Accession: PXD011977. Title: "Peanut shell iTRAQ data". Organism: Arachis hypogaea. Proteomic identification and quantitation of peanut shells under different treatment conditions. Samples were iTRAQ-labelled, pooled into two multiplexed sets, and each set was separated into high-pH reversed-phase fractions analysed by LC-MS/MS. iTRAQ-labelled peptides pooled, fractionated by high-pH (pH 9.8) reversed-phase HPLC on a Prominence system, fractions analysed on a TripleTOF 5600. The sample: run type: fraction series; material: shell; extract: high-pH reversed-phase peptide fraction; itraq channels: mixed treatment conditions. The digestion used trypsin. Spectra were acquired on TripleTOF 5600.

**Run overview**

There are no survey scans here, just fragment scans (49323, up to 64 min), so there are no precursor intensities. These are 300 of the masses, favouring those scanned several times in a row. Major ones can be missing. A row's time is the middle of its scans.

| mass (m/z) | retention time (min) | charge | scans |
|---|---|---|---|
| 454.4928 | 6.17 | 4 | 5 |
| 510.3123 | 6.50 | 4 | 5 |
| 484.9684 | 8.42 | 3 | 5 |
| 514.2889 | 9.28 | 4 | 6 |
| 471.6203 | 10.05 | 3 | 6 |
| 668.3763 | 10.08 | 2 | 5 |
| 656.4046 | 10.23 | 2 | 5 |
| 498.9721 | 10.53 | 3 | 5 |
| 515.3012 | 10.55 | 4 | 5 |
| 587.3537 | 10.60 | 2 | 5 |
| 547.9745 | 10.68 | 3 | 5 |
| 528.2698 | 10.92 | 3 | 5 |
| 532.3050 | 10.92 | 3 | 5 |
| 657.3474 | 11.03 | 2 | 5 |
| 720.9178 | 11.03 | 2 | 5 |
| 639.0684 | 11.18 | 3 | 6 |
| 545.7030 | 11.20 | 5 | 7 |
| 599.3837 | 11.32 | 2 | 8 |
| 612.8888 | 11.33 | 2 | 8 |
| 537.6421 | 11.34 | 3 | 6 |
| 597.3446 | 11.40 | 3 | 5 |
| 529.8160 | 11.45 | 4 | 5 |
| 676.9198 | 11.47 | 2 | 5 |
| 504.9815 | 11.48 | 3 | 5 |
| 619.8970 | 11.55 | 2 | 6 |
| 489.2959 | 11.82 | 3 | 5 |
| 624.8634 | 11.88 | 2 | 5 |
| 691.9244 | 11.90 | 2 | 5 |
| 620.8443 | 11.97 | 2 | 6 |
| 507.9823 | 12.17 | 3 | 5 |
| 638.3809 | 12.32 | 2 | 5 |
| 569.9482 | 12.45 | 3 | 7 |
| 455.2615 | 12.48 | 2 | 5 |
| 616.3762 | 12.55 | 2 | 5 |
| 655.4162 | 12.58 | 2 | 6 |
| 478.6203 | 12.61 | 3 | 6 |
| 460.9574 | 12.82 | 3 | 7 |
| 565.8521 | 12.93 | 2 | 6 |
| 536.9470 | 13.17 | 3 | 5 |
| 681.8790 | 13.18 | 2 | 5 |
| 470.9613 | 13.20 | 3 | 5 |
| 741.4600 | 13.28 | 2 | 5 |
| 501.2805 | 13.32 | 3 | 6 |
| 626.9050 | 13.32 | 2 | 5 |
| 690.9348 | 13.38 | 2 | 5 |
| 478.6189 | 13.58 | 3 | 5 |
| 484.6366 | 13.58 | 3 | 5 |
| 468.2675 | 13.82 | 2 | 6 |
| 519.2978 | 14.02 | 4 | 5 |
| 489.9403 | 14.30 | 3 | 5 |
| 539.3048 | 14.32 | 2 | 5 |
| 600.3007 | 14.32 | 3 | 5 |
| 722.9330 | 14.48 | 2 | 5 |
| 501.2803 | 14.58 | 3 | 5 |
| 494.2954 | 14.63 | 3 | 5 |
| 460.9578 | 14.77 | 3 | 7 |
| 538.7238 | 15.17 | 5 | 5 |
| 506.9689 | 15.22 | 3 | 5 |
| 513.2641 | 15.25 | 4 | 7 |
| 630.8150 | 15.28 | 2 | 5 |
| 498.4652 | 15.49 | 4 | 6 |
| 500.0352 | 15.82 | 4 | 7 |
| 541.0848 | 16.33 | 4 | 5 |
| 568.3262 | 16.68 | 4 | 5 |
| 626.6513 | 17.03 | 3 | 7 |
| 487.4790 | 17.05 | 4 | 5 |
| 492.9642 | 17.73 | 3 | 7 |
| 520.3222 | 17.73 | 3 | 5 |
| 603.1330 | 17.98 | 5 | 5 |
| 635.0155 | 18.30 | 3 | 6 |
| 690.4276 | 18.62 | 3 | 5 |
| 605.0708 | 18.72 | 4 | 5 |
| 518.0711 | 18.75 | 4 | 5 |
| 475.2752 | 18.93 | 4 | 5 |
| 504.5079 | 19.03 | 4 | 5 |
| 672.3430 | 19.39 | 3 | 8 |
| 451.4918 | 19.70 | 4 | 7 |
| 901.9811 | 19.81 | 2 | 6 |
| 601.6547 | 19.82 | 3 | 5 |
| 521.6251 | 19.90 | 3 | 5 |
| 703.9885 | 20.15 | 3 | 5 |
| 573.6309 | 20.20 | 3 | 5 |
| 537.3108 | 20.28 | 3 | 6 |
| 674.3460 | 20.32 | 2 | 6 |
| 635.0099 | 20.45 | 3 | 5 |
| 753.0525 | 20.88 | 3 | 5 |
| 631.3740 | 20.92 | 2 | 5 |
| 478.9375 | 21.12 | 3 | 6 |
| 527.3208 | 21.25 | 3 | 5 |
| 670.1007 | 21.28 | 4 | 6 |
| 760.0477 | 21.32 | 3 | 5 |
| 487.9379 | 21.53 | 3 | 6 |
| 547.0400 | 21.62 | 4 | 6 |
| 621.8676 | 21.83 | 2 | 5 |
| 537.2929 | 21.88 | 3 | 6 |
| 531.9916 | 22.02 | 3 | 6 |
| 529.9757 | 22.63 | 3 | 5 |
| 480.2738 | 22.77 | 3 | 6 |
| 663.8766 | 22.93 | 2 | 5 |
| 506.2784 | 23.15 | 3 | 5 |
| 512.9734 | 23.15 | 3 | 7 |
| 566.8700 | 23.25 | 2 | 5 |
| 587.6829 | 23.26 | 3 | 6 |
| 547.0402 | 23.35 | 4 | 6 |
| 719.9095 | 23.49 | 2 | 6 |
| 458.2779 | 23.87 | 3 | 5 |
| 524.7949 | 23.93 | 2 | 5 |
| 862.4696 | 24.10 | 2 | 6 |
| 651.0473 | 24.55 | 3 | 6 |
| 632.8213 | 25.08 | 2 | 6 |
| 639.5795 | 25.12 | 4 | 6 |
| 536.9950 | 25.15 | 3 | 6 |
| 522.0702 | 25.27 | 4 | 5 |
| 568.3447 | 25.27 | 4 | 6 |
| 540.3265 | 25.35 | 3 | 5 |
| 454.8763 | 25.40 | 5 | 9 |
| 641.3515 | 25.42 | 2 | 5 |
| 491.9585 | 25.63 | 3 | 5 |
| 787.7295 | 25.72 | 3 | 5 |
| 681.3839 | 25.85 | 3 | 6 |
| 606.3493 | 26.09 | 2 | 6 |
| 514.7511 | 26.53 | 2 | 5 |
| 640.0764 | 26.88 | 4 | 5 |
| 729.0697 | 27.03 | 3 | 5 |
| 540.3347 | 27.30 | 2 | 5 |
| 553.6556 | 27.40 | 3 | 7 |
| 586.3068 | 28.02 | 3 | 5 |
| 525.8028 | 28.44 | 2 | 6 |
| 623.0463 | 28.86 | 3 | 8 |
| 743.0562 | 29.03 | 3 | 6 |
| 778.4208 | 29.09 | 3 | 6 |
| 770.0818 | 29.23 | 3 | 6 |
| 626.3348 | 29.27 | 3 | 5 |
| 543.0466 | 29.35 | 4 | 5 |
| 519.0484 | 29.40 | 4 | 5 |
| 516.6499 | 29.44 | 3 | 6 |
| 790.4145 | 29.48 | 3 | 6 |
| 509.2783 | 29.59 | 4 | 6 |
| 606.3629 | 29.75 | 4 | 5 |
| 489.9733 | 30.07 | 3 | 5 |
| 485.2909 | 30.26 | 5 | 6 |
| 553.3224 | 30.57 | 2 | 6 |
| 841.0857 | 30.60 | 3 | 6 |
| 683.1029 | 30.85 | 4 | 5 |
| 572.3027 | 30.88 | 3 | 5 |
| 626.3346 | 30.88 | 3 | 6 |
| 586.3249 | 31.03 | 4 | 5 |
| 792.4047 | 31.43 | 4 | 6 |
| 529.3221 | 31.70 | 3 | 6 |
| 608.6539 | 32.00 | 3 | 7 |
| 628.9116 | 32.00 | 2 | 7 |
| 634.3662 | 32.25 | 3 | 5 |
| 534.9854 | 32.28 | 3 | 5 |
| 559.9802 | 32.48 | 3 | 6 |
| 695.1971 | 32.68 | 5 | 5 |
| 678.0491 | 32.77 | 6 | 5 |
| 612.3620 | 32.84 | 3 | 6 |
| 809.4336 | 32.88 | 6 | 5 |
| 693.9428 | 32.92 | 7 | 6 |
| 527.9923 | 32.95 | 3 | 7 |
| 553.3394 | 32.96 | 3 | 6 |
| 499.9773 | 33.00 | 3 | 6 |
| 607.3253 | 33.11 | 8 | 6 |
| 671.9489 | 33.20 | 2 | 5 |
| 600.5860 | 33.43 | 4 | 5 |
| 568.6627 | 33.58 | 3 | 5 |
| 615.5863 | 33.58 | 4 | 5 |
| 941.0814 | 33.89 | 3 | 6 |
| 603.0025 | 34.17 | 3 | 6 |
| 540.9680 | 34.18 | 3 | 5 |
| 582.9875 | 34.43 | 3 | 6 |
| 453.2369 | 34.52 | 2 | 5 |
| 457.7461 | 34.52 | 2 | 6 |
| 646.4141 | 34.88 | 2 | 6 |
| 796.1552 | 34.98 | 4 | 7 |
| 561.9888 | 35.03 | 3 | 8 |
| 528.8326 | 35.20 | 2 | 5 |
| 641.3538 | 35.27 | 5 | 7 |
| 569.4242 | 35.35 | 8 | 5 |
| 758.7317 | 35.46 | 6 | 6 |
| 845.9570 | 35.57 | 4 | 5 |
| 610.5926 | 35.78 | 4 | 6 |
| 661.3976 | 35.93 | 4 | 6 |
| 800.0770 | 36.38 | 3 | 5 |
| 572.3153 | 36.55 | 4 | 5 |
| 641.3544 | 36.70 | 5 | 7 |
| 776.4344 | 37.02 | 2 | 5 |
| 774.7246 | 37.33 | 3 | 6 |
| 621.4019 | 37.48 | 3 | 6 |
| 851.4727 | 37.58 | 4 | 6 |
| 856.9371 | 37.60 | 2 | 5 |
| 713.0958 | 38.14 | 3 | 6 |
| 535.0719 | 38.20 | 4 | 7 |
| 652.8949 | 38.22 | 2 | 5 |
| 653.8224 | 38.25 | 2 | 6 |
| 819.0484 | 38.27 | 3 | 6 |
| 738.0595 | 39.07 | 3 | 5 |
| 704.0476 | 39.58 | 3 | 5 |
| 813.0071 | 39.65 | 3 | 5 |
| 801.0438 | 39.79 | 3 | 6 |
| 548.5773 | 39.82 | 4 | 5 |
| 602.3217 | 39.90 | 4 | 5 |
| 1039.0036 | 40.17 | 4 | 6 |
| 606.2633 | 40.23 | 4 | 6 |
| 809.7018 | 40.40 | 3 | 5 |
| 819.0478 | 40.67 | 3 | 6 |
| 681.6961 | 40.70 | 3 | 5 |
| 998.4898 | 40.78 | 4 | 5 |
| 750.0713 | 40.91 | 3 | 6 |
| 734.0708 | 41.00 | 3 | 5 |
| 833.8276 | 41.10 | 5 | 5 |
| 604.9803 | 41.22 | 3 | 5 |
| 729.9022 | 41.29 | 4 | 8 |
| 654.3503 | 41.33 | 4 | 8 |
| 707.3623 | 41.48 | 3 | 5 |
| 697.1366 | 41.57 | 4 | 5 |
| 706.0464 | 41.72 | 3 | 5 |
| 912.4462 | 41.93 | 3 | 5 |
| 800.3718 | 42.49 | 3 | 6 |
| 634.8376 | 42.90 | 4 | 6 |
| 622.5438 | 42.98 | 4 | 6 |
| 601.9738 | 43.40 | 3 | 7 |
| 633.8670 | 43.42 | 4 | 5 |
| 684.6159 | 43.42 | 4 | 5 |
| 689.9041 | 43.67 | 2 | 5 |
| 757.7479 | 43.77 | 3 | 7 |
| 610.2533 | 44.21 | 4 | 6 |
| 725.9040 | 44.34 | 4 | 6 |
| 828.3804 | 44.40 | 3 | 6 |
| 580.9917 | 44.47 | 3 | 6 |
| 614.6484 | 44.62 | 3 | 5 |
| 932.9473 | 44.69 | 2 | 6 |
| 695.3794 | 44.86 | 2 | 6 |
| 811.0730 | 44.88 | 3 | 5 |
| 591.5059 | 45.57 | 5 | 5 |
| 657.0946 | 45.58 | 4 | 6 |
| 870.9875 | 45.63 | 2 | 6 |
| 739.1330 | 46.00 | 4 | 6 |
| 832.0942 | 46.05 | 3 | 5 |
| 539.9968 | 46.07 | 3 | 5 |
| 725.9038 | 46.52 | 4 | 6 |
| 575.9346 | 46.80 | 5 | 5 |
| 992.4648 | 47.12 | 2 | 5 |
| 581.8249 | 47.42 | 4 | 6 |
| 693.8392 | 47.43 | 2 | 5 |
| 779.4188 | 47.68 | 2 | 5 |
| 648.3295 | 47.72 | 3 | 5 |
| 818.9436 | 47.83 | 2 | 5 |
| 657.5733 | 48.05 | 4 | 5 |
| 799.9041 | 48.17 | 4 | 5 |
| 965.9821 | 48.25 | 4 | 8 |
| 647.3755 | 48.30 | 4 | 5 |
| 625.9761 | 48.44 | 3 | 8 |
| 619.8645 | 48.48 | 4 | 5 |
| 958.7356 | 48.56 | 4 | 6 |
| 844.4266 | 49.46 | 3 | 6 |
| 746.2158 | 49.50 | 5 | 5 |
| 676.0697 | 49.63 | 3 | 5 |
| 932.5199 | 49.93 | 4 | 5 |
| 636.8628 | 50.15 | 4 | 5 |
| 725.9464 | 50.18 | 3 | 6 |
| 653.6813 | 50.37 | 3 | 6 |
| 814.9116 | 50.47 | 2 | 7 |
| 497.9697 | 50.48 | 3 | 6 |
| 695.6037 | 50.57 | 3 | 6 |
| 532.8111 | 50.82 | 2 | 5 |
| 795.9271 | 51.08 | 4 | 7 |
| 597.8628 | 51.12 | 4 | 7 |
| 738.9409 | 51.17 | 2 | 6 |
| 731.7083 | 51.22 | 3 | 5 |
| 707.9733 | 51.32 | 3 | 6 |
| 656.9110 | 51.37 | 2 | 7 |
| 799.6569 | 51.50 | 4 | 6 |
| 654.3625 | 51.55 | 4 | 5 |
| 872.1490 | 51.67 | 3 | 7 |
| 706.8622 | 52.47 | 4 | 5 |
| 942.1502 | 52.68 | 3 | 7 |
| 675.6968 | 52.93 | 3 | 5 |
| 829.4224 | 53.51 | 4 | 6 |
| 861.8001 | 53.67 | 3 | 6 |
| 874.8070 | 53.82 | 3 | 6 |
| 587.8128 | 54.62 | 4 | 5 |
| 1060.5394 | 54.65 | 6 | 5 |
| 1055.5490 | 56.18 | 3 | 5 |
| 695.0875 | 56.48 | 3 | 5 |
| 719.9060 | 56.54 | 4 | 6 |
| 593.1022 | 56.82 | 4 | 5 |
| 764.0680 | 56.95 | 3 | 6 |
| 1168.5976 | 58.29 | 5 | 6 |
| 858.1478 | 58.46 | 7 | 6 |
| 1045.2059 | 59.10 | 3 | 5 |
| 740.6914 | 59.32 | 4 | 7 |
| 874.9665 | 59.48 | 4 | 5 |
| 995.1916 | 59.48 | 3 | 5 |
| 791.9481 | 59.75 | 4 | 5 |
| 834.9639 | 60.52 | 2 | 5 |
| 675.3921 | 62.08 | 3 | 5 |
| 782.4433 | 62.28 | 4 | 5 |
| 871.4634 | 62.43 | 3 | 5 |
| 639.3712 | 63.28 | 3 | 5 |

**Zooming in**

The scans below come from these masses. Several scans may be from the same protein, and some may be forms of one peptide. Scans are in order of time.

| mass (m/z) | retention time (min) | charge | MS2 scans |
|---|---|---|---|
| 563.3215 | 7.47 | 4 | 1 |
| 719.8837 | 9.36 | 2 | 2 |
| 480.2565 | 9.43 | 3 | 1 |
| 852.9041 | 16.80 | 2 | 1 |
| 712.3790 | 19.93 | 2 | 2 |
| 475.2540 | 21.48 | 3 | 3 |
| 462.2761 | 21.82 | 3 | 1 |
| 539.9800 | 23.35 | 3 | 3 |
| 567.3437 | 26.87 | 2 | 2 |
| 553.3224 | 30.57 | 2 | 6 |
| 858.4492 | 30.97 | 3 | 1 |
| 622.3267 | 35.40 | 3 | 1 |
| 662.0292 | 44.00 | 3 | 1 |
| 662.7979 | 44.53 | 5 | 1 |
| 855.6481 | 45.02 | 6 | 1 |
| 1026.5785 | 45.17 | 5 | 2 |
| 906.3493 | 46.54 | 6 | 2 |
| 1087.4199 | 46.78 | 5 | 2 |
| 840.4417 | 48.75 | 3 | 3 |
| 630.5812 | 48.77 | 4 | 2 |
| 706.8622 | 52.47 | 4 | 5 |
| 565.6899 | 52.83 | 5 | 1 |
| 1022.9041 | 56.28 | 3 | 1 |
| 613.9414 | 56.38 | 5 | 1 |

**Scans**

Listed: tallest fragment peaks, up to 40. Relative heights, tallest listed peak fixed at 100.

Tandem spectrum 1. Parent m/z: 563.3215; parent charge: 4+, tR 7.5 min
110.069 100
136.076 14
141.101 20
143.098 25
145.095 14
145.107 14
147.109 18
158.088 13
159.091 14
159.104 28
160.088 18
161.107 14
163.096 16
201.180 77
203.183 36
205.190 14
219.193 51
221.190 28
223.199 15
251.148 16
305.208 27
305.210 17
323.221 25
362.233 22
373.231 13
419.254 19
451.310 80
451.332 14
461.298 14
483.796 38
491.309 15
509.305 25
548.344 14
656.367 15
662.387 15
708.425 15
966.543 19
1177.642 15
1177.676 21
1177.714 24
What each peak is:
- 451.310: y1
- 708.425: y3
- 419.254: b1
- 483.796: b3++
- 1177.676: b5
- 110.069: Imm-H
- 159.091: Imm-W
- 305.210: intact tag
Hits:
1) [+304.2054]-NK[+304.2054]DPNHVEWAK[+304.2054]: confident

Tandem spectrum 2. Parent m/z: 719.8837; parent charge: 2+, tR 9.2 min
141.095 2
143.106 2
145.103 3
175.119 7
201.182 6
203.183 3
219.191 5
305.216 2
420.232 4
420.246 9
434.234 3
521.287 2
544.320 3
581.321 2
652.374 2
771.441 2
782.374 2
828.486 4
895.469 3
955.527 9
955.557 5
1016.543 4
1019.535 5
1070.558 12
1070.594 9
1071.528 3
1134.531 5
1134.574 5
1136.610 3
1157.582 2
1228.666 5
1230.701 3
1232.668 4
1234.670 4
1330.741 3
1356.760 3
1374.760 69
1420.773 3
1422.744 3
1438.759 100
What each peak is:
- 175.119: y1
- 544.320: y5
- 771.441: y7
- 1019.535: y9
- 420.246: b1
- 521.287: b2
- 782.374: b4
- 955.527: y9-CH4SO
- 1438.759: prec
Hits:
1) [+304.2054]-DTM[+15.9949]NINALAR: fairly confident

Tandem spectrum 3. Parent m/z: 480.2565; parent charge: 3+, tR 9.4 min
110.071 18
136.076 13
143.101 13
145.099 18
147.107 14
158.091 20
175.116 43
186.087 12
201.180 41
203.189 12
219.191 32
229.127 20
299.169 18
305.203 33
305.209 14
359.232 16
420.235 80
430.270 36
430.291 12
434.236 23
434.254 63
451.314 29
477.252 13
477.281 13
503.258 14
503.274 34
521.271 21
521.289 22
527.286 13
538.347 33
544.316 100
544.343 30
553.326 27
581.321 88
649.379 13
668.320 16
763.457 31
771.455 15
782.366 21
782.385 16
Same neutral mass as scan 2, in a different charge state and at about the same time. The peaks in common include that scan's b1, b2, b4, y1, y5 and y7.
What each peak is:
- 175.116: y1
- 359.232: y3
- 430.270: y4
- 544.316: y5
- 771.455: y7
- 420.235: b1
- 521.289: b2
- 668.320: b3
- 782.366: b4
- 158.091: y1-NH3
- 229.127: y2-NH3
- 527.286: y5-NH3
- 503.274: b2-H2O
- 299.169: int INA
- 305.209: intact tag
Hits:
1) [+304.2054]-DTM[+15.9949]NINALAR: confident

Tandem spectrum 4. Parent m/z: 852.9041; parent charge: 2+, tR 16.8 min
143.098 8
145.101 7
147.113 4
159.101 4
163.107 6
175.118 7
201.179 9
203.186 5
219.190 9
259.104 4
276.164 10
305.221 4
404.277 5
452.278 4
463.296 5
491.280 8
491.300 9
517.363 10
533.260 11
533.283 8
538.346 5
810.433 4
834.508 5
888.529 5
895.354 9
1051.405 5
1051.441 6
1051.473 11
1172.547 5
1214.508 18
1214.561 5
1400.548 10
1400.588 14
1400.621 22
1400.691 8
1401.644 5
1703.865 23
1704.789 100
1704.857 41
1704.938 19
What each peak is:
- 175.118: y1
- 276.164: y2
- 533.260: y4
- 895.354: y7
- 1051.441: y9
- 1214.508: y10
- 491.300: b1
- 810.433: b4
- 1172.547: b7
- 463.296: a1
- 1704.789: prec
Hits:
1) [+304.2054]-WYGVSC[+57.0215]DQETR: confident

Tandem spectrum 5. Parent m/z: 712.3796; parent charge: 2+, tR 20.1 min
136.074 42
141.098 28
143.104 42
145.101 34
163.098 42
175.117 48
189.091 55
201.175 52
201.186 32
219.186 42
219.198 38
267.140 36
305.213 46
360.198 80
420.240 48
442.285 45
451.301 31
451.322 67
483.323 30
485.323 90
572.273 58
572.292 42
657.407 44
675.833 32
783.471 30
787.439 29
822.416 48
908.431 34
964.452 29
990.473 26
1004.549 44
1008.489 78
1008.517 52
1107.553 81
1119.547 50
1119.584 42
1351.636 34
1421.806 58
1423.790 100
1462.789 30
What each peak is:
- 175.117: y1
- 657.407: y6
- 420.240: b1
- 305.213: intact tag
Hits:
1) [+304.2054]-DTMN[+0.9840]INALAR: tentative

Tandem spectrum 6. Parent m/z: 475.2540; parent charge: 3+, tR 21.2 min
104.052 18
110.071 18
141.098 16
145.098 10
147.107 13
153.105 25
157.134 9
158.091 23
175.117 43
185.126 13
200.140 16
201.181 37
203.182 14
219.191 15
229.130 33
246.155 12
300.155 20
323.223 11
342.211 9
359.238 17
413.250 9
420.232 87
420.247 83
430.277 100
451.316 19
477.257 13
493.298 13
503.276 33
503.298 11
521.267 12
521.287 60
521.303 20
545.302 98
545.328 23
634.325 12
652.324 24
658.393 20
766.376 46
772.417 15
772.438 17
Against scan 3, this peptide measures about 15.01 Da lighter. The peaks in common include scan 3's b2, y1, y3 and y4.
What each peak is:
- 175.117: y1
- 246.155: y2
- 359.238: y3
- 430.277: y4
- 545.302: y5
- 658.393: y6
- 772.438: y7
- 420.247: b1
- 521.287: b2
- 652.324: b3
- 766.376: b4
- 158.091: y1-NH3
- 229.130: y2-NH3
- 342.211: y3-NH3
- 413.250: y4-NH3
- 503.276: b2-H2O
- 634.325: b3-H2O
- 493.298: a2
- 300.155: int IN[+0.9840]A
- 104.052: Imm-M
Hits:
1) [+304.2054]-DTMNIN[+0.9840]ALAR: confident

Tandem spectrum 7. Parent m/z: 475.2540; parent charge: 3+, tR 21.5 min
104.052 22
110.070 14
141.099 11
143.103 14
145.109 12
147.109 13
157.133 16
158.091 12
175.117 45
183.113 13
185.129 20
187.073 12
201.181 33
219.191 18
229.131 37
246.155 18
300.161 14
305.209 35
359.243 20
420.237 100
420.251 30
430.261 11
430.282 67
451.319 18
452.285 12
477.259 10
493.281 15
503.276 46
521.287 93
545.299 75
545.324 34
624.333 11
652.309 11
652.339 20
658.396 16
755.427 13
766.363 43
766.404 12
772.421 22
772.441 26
Same precursor as scan 6 and at about the same time. Recurring here: scan 6's b4, y1, y2, y3, y4, y5, y6 and y7.
What each peak is:
- 175.117: y1
- 246.155: y2
- 359.243: y3
- 430.282: y4
- 545.299: y5
- 658.396: y6
- 772.421: y7
- 420.237: b1
- 521.287: b2
- 652.339: b3
- 766.363: b4
- 158.091: y1-NH3
- 229.131: y2-NH3
- 503.276: b2-H2O
- 624.333: a3
- 157.133: int AL-CO
- 185.129: int AL
- 187.073: int N[+0.9840]A
- 104.052: Imm-M
- 305.209: intact tag
Hits:
1) [+304.2054]-DTMNIN[+0.9840]ALAR: confident

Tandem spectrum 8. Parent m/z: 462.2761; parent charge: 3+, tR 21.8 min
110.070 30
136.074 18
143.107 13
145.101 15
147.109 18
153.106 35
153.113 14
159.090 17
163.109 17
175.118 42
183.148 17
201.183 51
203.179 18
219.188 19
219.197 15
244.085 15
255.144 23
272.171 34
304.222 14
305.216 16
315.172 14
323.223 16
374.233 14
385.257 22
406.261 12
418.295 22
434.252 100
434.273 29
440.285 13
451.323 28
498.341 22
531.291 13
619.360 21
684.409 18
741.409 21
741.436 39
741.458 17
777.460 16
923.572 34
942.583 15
What each peak is:
- 175.118: y1
- 272.171: y2
- 385.257: y3
- 498.341: y4
- 684.409: y6
- 741.436: y7
- 434.252: b1
- 255.144: y2-NH3
- 406.261: a1
- 305.216: intact tag
Hits:
1) [+304.2054]-EPLGGEIIPR: confident

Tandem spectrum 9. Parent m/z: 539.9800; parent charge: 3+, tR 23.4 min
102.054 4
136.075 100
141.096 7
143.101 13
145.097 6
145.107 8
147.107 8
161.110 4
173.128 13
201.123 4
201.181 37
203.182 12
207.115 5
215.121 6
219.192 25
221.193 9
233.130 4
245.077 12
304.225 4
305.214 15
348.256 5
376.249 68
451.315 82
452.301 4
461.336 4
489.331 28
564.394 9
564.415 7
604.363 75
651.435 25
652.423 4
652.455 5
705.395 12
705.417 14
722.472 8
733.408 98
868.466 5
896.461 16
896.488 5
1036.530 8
What each peak is:
- 451.315: y1
- 564.394: y2
- 651.435: y3
- 722.472: y4
- 376.249: b1
- 489.331: b2
- 604.363: b3
- 733.408: b4
- 896.461: b5
- 1036.530: b7-H2O
- 348.256: a1
- 461.336: a2
- 868.466: a5
- 173.128: int SL-CO
- 201.123: int SL
- 245.077: int DE
- 102.054: Imm-E
- 136.075: Imm-Y
- 305.214: intact tag
Hits:
1) [+304.2054]-AIDEYASLK[+304.2054]: confident

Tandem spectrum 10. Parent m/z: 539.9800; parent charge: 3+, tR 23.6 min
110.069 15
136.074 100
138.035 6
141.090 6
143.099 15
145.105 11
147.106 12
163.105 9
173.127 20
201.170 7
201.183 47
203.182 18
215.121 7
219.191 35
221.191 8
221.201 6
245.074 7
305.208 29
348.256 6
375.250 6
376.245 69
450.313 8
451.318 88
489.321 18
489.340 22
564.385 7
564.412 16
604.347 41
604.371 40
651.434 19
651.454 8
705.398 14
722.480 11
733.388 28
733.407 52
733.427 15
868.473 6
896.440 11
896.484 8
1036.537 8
Same precursor as scan 9 and at about the same time. Recurring here: scan 9's b1, b2, b3, b4, y1, y3 and y4.
What each peak is:
- 451.318: y1
- 564.412: y2
- 651.434: y3
- 722.480: y4
- 376.245: b1
- 489.340: b2
- 604.371: b3
- 733.407: b4
- 896.484: b5
- 1036.537: b7-H2O
- 348.256: a1
- 136.074: Imm-Y
Hits:
1) [+304.2054]-AIDEYASLK[+304.2054]: confident

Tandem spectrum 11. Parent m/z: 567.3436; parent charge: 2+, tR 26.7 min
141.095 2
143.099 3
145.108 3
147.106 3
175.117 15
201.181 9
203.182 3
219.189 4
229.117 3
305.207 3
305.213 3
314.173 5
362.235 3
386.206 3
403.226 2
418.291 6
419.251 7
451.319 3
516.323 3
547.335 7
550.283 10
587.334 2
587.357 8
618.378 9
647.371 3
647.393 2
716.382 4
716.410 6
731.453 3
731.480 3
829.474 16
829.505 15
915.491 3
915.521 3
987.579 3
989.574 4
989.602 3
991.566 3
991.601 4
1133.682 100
What each peak is:
- 175.117: y1
- 403.226: y3
- 587.357: y5
- 716.382: y6
- 418.291: b1
- 547.335: b2
- 618.378: b3
- 731.453: b4
- 386.206: y3-NH3
Hits:
1) [+304.2054]-LEAIVER: confident

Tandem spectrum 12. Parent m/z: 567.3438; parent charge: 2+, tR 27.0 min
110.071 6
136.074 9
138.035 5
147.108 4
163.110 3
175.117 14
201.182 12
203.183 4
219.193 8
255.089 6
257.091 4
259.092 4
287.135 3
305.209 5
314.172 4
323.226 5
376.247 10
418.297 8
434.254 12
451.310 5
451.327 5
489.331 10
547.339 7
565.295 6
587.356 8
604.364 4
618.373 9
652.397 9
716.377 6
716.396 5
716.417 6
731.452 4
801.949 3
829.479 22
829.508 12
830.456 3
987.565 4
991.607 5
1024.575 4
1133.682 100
Same precursor as scan 11 and at about the same time. The peaks in common include that scan's b1, b2, b3, b4, y1, y5 and y6.
What each peak is:
- 175.117: y1
- 587.356: y5
- 716.396: y6
- 418.297: b1
- 547.339: b2
- 618.373: b3
- 731.452: b4
- 287.135: y2-NH3
- 1133.682: prec
Hits:
1) [+304.2054]-LEAIVER: confident

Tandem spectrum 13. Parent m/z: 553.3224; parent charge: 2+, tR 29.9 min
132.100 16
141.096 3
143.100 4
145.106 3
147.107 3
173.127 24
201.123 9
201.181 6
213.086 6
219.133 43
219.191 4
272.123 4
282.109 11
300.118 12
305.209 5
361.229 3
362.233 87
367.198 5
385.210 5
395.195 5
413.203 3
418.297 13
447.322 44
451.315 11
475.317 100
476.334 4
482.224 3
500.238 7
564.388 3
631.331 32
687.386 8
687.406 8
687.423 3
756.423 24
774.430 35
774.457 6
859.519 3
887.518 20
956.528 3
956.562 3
What each peak is:
- 132.100: y1
- 219.133: y2
- 631.331: y6
- 362.233: b1
- 475.317: b2
- 687.406: b4
- 774.430: b5
- 887.518: b6
- 201.123: y2-H2O
- 756.423: b5-H2O
- 956.528: b7-H2O
- 447.322: a2
- 859.519: a6
- 213.086: int PN[+0.9840]
- 282.109: int PN[+0.9840]S-H2O
- 300.118: int PN[+0.9840]S
- 413.203: int IPN[+0.9840]S
- 500.238: int PN[+0.9840]SIS
Hits:
1) [+304.2054]-GIPN[+0.9840]SISI: fairly confident

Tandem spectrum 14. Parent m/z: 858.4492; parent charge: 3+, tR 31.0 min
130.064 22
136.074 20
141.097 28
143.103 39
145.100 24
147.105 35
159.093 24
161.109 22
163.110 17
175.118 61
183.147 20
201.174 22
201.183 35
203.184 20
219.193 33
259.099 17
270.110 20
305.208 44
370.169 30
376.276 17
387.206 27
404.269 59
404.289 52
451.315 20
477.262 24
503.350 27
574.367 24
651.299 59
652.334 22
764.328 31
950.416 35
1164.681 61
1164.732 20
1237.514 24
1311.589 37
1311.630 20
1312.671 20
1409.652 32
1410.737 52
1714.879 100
What each peak is:
- 175.118: y1
- 1164.681: y7
- 477.262: b2
- 764.328: b5
- 950.416: b6
- 1237.514: b9
- 159.093: Imm-W
Hits:
1) [+304.2054]-GDGDN[+0.9840]WTADTAPIEAFK[+304.2054]R: tentative

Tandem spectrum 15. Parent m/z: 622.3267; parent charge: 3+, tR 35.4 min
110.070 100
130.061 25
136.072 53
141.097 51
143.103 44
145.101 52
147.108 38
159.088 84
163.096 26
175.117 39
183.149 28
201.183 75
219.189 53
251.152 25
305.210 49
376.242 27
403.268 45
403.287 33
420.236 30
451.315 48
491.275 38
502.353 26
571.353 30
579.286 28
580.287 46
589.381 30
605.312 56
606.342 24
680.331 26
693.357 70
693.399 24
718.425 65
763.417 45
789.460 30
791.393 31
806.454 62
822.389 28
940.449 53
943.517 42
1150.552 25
What each peak is:
- 175.117: y1
- 580.287: y4
- 693.357: y5
- 806.454: y6
- 943.517: y7
- 420.236: b1
- 491.275: b2
- 605.312: b3
- 791.393: b4
- 110.070: Imm-H
- 159.088: Imm-W
- 305.210: intact tag
Hits:
1) [+304.2054]-DANWMHILYQNR: fairly confident

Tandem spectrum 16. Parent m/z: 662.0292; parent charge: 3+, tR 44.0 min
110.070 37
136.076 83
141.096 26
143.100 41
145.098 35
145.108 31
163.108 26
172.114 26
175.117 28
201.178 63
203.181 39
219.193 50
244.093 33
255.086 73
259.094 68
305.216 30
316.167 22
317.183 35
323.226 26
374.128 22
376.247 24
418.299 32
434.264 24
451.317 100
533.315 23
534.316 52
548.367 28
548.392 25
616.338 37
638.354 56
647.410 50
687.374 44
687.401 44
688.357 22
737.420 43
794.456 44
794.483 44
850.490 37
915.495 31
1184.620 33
What each peak is:
- 175.117: y1
- 616.338: y6
- 687.374: y7
- 915.495: y9
- 534.316: b2
- 647.410: b3
- 794.483: b4
- 1184.620: b7
- 316.167: y3-NH3
Hits:
1) [+304.2054]-QTLFFQDLASPVSAR: confident

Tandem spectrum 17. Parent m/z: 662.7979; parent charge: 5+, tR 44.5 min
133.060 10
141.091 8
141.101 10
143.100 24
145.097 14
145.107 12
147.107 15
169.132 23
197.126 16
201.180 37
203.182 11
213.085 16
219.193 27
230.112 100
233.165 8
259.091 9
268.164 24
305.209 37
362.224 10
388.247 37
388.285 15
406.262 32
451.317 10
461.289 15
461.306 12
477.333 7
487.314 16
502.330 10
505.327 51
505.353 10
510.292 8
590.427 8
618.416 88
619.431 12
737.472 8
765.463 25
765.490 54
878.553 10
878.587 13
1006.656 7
What each peak is:
- 133.060: y1
- 230.112: y2
- 406.262: b1
- 505.327: b2
- 618.416: b3
- 765.490: b4
- 878.553: b5
- 213.085: y2-NH3
- 487.314: b2-H2O
- 477.333: a2
- 590.427: a3
- 169.132: int PV-CO
- 197.126: int PV
- 268.164: int PVA
- 510.292: int PVAIE
- 305.209: intact tag
Hits:
1) [+304.2054]-TVLFLQNDGTLK[+304.2054]PVAIELSK[+304.2054]PN: fairly confident

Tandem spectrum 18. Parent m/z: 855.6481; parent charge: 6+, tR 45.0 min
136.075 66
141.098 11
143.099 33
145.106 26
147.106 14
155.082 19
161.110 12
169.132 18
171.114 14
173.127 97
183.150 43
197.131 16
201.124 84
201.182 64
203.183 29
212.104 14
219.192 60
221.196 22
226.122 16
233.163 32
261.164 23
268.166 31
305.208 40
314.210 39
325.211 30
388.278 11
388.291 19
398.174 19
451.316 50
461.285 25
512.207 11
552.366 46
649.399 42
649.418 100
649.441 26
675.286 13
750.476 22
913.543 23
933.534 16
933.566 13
What each peak is:
- 451.316: y1
- 552.366: y2
- 649.418: y3
- 325.211: y3++
- 750.476: y4
- 913.543: y5
- 201.124: b2
- 314.210: b3
- 173.127: a2
- 155.082: int GP
- 169.132: int PV-CO
- 171.114: int VA
- 197.131: int PV
- 212.104: int PN
- 268.166: int PVA
- 512.207: int PQGDN
- 136.075: Imm-Y
Hits:
1) TVLFLQNDGTLK[+304.2054]PVAIELSK[+304.2054]PNPQGDNYGPISTVYTPTK[+304.2054]: tentative

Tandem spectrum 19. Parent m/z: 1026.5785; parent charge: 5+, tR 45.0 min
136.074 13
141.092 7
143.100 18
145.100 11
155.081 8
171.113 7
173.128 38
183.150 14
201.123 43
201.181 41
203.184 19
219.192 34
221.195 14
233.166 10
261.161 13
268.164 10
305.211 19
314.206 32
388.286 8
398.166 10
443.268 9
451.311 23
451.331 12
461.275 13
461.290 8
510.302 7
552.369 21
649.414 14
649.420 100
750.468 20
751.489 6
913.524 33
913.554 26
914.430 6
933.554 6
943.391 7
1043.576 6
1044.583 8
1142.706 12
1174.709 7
What each peak is:
- 451.311: y1
- 552.369: y2
- 649.420: y3
- 750.468: y4
- 913.524: y5
- 201.123: b2
- 314.206: b3
- 461.275: b4
- 443.268: b4-H2O
- 173.128: a2
- 155.081: int GP
- 171.113: int VA
- 233.166: int LF-CO
- 261.161: int LF
- 268.164: int PVA
- 398.166: int PQGD
- 136.074: Imm-Y
- 305.211: intact tag
Hits:
1) TVLFLQNDGTLK[+304.2054]PVAIELSK[+304.2054]PNPQGDNYGPISTVYTPTK[+304.2054]: tentative

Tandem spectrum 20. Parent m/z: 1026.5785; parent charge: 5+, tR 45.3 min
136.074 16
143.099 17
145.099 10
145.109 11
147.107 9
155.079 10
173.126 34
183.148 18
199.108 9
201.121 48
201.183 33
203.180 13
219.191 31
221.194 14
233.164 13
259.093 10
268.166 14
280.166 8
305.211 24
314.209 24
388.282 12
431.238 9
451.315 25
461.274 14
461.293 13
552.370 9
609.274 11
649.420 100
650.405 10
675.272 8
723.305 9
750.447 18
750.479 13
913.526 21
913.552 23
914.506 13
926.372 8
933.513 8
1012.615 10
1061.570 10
What each peak is:
- 451.315: y1
- 552.370: y2
- 649.420: y3
- 750.479: y4
- 913.526: y5
- 1012.615: y6
- 201.121: b2
- 314.209: b3
- 461.274: b4
- 173.126: a2
- 199.108: int TP
- 268.166: int PVA
- 675.272: int PQGDNY
- 136.074: Imm-Y
- 305.211: intact tag
Hits:
1) TVLFLQNDGTLK[+304.2054]PVAIELSK[+304.2054]PNPQGDNYGPISTVYTPTK[+304.2054]: tentative

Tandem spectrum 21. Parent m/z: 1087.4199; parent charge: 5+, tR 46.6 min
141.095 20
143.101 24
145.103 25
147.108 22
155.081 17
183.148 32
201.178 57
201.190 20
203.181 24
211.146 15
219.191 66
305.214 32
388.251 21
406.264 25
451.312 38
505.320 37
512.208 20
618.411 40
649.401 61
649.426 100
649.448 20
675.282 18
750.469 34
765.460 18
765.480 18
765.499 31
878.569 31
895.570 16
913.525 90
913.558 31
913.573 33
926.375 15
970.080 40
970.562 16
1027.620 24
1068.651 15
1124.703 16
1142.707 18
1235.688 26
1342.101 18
Relative to scan 17, the neutral mass is about 2123.11 Da heavier. Shared peaks include scan 17's b1, b2, b3, b4 and b5.
What each peak is:
- 451.312: y1
- 649.426: y3
- 750.469: y4
- 913.525: y5
- 406.264: b1
- 505.320: b2
- 618.411: b3
- 765.480: b4
- 878.569: b5
- 1235.688: b8
- 970.080: b12++
- 1027.620: b20+++
- 155.081: int GP
- 183.148: int PI-CO
- 211.146: int PI
- 512.208: int PQGDN
- 305.214: intact tag
Hits:
1) [+304.2054]-TVLFLQNDGTLK[+304.2054]PVAIELSK[+304.2054]PNPQGDNYGPISTVYTPTK[+304.2054]: fairly confident

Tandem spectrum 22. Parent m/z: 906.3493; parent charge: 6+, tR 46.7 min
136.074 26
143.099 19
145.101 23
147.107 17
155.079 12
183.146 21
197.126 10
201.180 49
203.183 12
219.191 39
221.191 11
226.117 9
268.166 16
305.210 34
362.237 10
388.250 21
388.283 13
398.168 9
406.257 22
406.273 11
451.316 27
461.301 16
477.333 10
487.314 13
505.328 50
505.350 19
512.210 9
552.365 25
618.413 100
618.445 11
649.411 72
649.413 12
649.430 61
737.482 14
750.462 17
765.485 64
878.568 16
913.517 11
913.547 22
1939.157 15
The same neutral mass as scan 21, in a different charge state and at about the same time. The peaks in common include that scan's b2, b3, b4, b5, y1, y3, y4 and y5.
What each peak is:
- 451.316: y1
- 552.365: y2
- 649.413: y3
- 750.462: y4
- 913.517: y5
- 406.257: b1
- 505.328: b2
- 618.413: b3
- 765.485: b4
- 878.568: b5
- 1939.157: b12
- 487.314: b2-H2O
- 477.333: a2
- 737.482: a4
- 155.079: int GP
- 226.117: int PQ
- 268.166: int PVA
- 398.168: int PQGD
- 512.210: int PQGDN
- 136.074: Imm-Y
- 305.210: intact tag
Hits:
1) [+304.2054]-TVLFLQNDGTLK[+304.2054]PVAIELSK[+304.2054]PNPQGDNYGPISTVYTPTK[+304.2054]: fairly confident

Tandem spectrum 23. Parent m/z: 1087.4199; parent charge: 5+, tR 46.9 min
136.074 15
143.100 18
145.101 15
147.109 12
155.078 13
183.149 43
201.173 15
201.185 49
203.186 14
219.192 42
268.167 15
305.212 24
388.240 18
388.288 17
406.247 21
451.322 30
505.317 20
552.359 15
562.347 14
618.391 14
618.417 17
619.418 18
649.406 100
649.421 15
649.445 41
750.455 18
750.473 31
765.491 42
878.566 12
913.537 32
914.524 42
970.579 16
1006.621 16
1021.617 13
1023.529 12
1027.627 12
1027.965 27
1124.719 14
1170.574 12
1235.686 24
Same precursor as scan 21 and at about the same time. Shared peaks include scan 21's b4, b5, b8, b20+++, y1, y3, y4 and y5.
What each peak is:
- 451.322: y1
- 552.359: y2
- 649.421: y3
- 750.473: y4
- 913.537: y5
- 618.417: b3
- 765.491: b4
- 878.566: b5
- 1006.621: b6
- 1235.686: b8
- 1027.627: b20+++
- 268.167: int PVA
- 136.074: Imm-Y
- 305.212: intact tag
- 1027.965: b20+++ M+1
Hits:
1) [+304.2054]-TVLFLQNDGTLK[+304.2054]PVAIELSK[+304.2054]PNPQGDNYGPISTVYTPTK[+304.2054]: fairly confident

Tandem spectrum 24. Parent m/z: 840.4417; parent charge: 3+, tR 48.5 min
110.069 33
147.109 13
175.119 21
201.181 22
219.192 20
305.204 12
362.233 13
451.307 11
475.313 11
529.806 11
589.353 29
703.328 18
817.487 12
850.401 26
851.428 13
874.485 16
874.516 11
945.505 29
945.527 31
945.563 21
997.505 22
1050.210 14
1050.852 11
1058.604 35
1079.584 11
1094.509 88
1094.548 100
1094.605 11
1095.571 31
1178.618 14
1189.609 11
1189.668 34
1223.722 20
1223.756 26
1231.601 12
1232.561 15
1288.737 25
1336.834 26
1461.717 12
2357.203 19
What each peak is:
- 175.119: y1
- 703.328: y7
- 850.401: y8
- 1094.509: y10
- 1231.601: y11
- 1461.717: y13
- 362.233: b1
- 475.313: b2
- 589.353: b3
- 817.487: b5
- 874.485: b6
- 945.527: b7
- 1058.604: b8
- 1189.668: b9
- 1288.737: b10
- 110.069: Imm-H
Hits:
1) [+304.2054]-GINVEGAIMVHPFFGGLGEDR: confident

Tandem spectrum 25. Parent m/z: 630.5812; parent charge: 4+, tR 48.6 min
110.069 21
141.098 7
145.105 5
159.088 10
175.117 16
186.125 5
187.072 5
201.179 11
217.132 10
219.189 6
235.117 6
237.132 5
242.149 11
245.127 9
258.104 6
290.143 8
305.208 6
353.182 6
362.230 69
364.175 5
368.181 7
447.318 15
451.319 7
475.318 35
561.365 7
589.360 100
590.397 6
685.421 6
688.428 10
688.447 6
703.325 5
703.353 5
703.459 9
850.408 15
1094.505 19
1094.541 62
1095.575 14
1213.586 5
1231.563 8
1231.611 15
The same neutral mass as scan 24, in a different charge state and at about the same time. The peaks in common include scan 24's b1, b2, b3, y1, y7 and y8.
What each peak is:
- 175.117: y1
- 290.143: y2
- 703.325: y7
- 850.408: y8
- 1094.541: y10
- 1231.563: y11
- 362.230: b1
- 475.318: b2
- 589.360: b3
- 688.428: b4
- 1213.586: y11-H2O
- 447.318: a2
- 561.365: a3
- 187.072: int EG
- 217.132: int PF-CO
- 235.117: int HP
- 237.132: int VH
- 242.149: int GAI
- 245.127: int PF
- 110.069: Imm-H
Hits:
1) [+304.2054]-GINVEGAIMVHPFFGGLGEDR: confident

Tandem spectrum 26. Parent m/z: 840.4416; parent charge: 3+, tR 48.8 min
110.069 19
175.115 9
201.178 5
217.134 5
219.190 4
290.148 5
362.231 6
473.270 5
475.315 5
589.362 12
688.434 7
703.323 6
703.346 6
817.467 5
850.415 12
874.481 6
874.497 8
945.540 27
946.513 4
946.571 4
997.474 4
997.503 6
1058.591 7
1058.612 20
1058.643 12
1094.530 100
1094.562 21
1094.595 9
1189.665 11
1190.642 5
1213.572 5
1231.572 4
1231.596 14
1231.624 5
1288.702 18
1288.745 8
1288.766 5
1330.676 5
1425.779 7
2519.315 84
Same precursor as scan 24 and at about the same time. Recurring here: that scan's b3, b6, b7, b8, b9, y8, y10 and y11.
What each peak is:
- 290.148: y2
- 703.346: y7
- 850.415: y8
- 997.474: y9
- 1094.530: y10
- 1231.596: y11
- 1330.676: y12
- 362.231: b1
- 475.315: b2
- 589.362: b3
- 688.434: b4
- 817.467: b5
- 874.497: b6
- 945.540: b7
- 1058.612: b8
- 1189.665: b9
- 1288.702: b10
- 1425.779: b11
- 1213.572: y11-H2O
- 2519.315: prec
- 110.069: Imm-H
Hits:
1) [+304.2054]-GINVEGAIMVHPFFGGLGEDR: confident

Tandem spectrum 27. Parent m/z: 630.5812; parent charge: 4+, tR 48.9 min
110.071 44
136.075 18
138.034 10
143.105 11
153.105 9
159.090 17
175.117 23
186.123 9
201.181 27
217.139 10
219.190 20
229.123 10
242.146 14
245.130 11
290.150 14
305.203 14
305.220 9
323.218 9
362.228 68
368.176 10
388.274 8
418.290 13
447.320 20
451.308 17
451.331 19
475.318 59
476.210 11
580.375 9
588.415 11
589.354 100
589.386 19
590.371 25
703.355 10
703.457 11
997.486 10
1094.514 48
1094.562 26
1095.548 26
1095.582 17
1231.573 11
Same precursor as scan 25 and at about the same time. Recurring here: that scan's b1, b2, b3, y1, y2 and y11.
What each peak is:
- 175.117: y1
- 290.150: y2
- 476.210: y4
- 997.486: y9
- 1094.514: y10
- 1231.573: y11
- 362.228: b1
- 475.318: b2
- 589.354: b3
- 447.320: a2
- 242.146: int GAI
- 245.130: int IM
- 110.071: Imm-H
Hits:
1) [+304.2054]-GINVEGAIMVHPFFGGLGEDR: fairly confident

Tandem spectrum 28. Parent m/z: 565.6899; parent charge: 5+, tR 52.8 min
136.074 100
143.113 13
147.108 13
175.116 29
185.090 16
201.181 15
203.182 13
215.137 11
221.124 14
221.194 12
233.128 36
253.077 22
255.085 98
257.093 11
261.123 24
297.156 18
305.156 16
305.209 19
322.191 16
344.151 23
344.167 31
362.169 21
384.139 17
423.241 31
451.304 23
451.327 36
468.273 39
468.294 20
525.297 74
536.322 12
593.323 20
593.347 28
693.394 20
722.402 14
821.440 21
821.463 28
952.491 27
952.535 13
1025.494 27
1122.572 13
What each peak is:
- 175.116: y1
- 322.191: y2
- 423.241: y3
- 536.322: y4
- 593.347: y5
- 1025.494: y9
- 468.273: b1
- 525.297: b2
- 693.394: b4
- 821.440: b5
- 952.491: b6
- 305.156: y2-NH3
- 233.128: int PY-CO
- 261.123: int PY
- 297.156: int PAQ
- 136.074: Imm-Y
Hits:
1) [+304.2054]-YGPAQMPYTLLYPSSEEGLTFR: confident

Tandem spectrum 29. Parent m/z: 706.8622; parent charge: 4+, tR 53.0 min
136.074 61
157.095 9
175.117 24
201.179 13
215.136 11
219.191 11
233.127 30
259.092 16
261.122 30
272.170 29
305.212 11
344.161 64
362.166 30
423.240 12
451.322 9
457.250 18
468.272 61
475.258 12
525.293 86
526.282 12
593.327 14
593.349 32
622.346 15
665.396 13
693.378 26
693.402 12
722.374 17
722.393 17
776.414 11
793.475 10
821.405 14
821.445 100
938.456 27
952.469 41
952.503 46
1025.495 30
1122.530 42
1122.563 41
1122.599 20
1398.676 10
The same neutral mass as scan 28, in a different charge state and at about the same time. Shared peaks include that scan's b2, b4, b5, b6, y1, y3, y5 and y9.
What each peak is:
- 175.117: y1
- 423.240: y3
- 593.349: y5
- 722.374: y6
- 938.456: y8
- 1025.495: y9
- 1122.530: y10
- 1398.676: y12
- 468.272: b1
- 525.293: b2
- 622.346: b3
- 693.378: b4
- 821.445: b5
- 952.503: b6
- 215.136: int TL
- 233.127: int PY-CO
- 259.092: int EE
- 261.122: int PY
- 362.166: int PYT
- 136.074: Imm-Y
- 305.212: intact tag
Hits:
1) [+304.2054]-YGPAQMPYTLLYPSSEEGLTFR: confident

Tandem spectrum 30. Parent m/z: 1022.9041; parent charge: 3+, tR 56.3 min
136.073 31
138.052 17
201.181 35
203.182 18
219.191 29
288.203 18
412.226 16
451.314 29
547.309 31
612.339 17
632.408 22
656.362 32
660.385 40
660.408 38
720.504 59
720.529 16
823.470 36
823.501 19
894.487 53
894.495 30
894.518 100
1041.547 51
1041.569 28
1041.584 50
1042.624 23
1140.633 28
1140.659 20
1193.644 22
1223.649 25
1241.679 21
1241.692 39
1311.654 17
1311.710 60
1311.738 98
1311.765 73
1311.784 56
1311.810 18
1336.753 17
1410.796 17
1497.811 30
What each peak is:
- 451.314: y1
- 720.504: y3
- 1311.710: y8
- 656.362: y8++
- 1410.796: y9
- 1497.811: y10
- 547.309: b3
- 660.408: b4
- 823.470: b5
- 894.495: b6
- 1041.569: b7
- 1140.633: b8
- 1241.679: b9
- 1223.649: b9-H2O
- 1336.753: b10-H2O
- 136.073: Imm-Y
Hits:
1) [+304.2054]-GQGIYAFVTLVDSVPYSEDLRK[+304.2054] at M+1: confident

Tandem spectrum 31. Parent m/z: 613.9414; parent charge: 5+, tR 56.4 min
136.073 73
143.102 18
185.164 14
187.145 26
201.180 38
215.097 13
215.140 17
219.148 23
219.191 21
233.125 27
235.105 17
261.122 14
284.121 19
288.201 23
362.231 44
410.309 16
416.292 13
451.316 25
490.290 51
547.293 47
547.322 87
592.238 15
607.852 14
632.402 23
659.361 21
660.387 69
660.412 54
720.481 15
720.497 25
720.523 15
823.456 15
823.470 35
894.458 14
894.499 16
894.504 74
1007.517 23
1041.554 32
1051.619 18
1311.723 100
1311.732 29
What each peak is:
- 451.316: y1
- 720.497: y3
- 1051.619: y6
- 1311.723: y8
- 362.231: b1
- 490.290: b2
- 547.322: b3
- 660.387: b4
- 823.456: b5
- 894.499: b6
- 1041.554: b7
- 632.402: a4
- 187.145: int TL-CO
- 215.140: int TL
- 233.125: int PY-CO
- 235.105: int YA
- 261.122: int PY
- 136.073: Imm-Y
Hits:
1) [+304.2054]-GQGIYAFVTLVDSVPYSEDLRK[+304.2054]: confident

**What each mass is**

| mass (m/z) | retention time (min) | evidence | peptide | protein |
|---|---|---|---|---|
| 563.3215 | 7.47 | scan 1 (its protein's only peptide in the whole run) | [+304.2054]-NK[+304.2054]DPNHVEWAK[+304.2054] | Adenylyl cyclase-associated protein (A0A445CE54) (rests on one peptide) |
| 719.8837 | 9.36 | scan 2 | [+304.2054]-DTM[+15.9949]NINALAR | Lipoxygenase (A0A444XH89) |
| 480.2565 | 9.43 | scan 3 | [+304.2054]-DTM[+15.9949]NINALAR | Lipoxygenase (A0A444XH89) |
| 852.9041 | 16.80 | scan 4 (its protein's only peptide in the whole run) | [+304.2054]-WYGVSC[+57.0215]DQETR | Leucine-rich repeat-containing N-terminal plant-type domain-containing protein (A0A445BV85) (rests on one peptide) |
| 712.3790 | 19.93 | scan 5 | [+304.2054]-DTMN[+0.9840]INALAR (only a guess) | Lipoxygenase (A0A444XH89), if the peptide is right |
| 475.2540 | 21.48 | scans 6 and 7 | [+304.2054]-DTMNIN[+0.9840]ALAR | Lipoxygenase (A0A444XH89) |
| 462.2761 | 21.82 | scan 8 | [+304.2054]-EPLGGEIIPR | DNA damage-binding protein 1 (A0A445DUK9) |
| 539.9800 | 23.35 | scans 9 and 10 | [+304.2054]-AIDEYASLK[+304.2054] | 26S proteasome non-ATPase regulatory subunit 1 homolog (A0A444ZUD7) |
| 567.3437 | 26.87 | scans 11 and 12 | [+304.2054]-LEAIVER | 26S proteasome non-ATPase regulatory subunit 1 homolog (A0A444ZUD7) |
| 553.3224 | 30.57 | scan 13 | [+304.2054]-GIPN[+0.9840]SISI | Lipoxygenase (A0A444XH89) |
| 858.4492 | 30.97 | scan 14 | [+304.2054]-GDGDN[+0.9840]WTADTAPIEAFK[+304.2054]R (uncertain) | Lipoxygenase (A0A444XH89), if the peptide is right |
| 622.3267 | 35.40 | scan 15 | [+304.2054]-DANWMHILYQNR | Nuclear pore complex protein NUP35 (A0A445E5I6) |
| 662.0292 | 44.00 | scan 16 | [+304.2054]-QTLFFQDLASPVSAR | Nuclear pore complex protein NUP35 (A0A445E5I6) |
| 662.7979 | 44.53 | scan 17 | [+304.2054]-TVLFLQNDGTLK[+304.2054]PVAIELSK[+304.2054]PN | Lipoxygenase (A0A444XH89) |
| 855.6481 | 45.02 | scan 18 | TVLFLQNDGTLK[+304.2054]PVAIELSK[+304.2054]PNPQGDNYGPISTVYTPTK[+304.2054] (uncertain) | Lipoxygenase (A0A444XH89), if the peptide is right |
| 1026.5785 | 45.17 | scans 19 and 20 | TVLFLQNDGTLK[+304.2054]PVAIELSK[+304.2054]PNPQGDNYGPISTVYTPTK[+304.2054] (uncertain) | Lipoxygenase (A0A444XH89), if the peptide is right |
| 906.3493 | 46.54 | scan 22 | [+304.2054]-TVLFLQNDGTLK[+304.2054]PVAIELSK[+304.2054]PNPQGDNYGPISTVYTPTK[+304.2054] | Lipoxygenase (A0A444XH89) |
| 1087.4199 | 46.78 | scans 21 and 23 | [+304.2054]-TVLFLQNDGTLK[+304.2054]PVAIELSK[+304.2054]PNPQGDNYGPISTVYTPTK[+304.2054] | Lipoxygenase (A0A444XH89) |
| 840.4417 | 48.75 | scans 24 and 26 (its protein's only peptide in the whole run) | [+304.2054]-GINVEGAIMVHPFFGGLGEDR | Alpha/beta hydrolase fold-3 domain-containing protein (A0A444X1S9) (rests on one peptide) |
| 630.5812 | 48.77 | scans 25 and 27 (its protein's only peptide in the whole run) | [+304.2054]-GINVEGAIMVHPFFGGLGEDR | Alpha/beta hydrolase fold-3 domain-containing protein (A0A444X1S9) (rests on one peptide) |
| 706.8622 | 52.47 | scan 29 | [+304.2054]-YGPAQMPYTLLYPSSEEGLTFR | Lipoxygenase (A0A444XH89) |
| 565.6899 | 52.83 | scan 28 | [+304.2054]-YGPAQMPYTLLYPSSEEGLTFR | Lipoxygenase (A0A444XH89) |
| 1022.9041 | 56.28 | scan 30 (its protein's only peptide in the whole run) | [+304.2054]-GQGIYAFVTLVDSVPYSEDLRK[+304.2054] at M+1 | acetate--CoA ligase (A0A445CT72) (rests on one peptide) |
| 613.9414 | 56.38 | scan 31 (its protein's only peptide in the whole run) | [+304.2054]-GQGIYAFVTLVDSVPYSEDLRK[+304.2054] | acetate--CoA ligase (A0A445CT72) (rests on one peptide) |

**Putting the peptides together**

- Scans 2, 3, 6, 7, 13, 17, 21, 22, 23, 28 and 29: 5 peptides of Lipoxygenase (Ahy_B09g095845, A0A444XH89). These scans cover residues 461-499, 562-571 and 838-867 of its 867 residues. Scans 5, 14, 18, 19 and 20 may belong here too.
- Scans 9, 10, 11 and 12: 2 peptides of 26S proteasome non-ATPase regulatory subunit 1 homolog (Ahy_B03g062436, A0A444ZUD7). These scans cover residues 135-143 and 159-165 of its 1027 residues.
- Scans 15 and 16: 2 peptides of Nuclear pore complex protein NUP35 (Ahy_A02g004963, A0A445E5I6). These scans cover residues 14-28 and 221-232 of its 331 residues.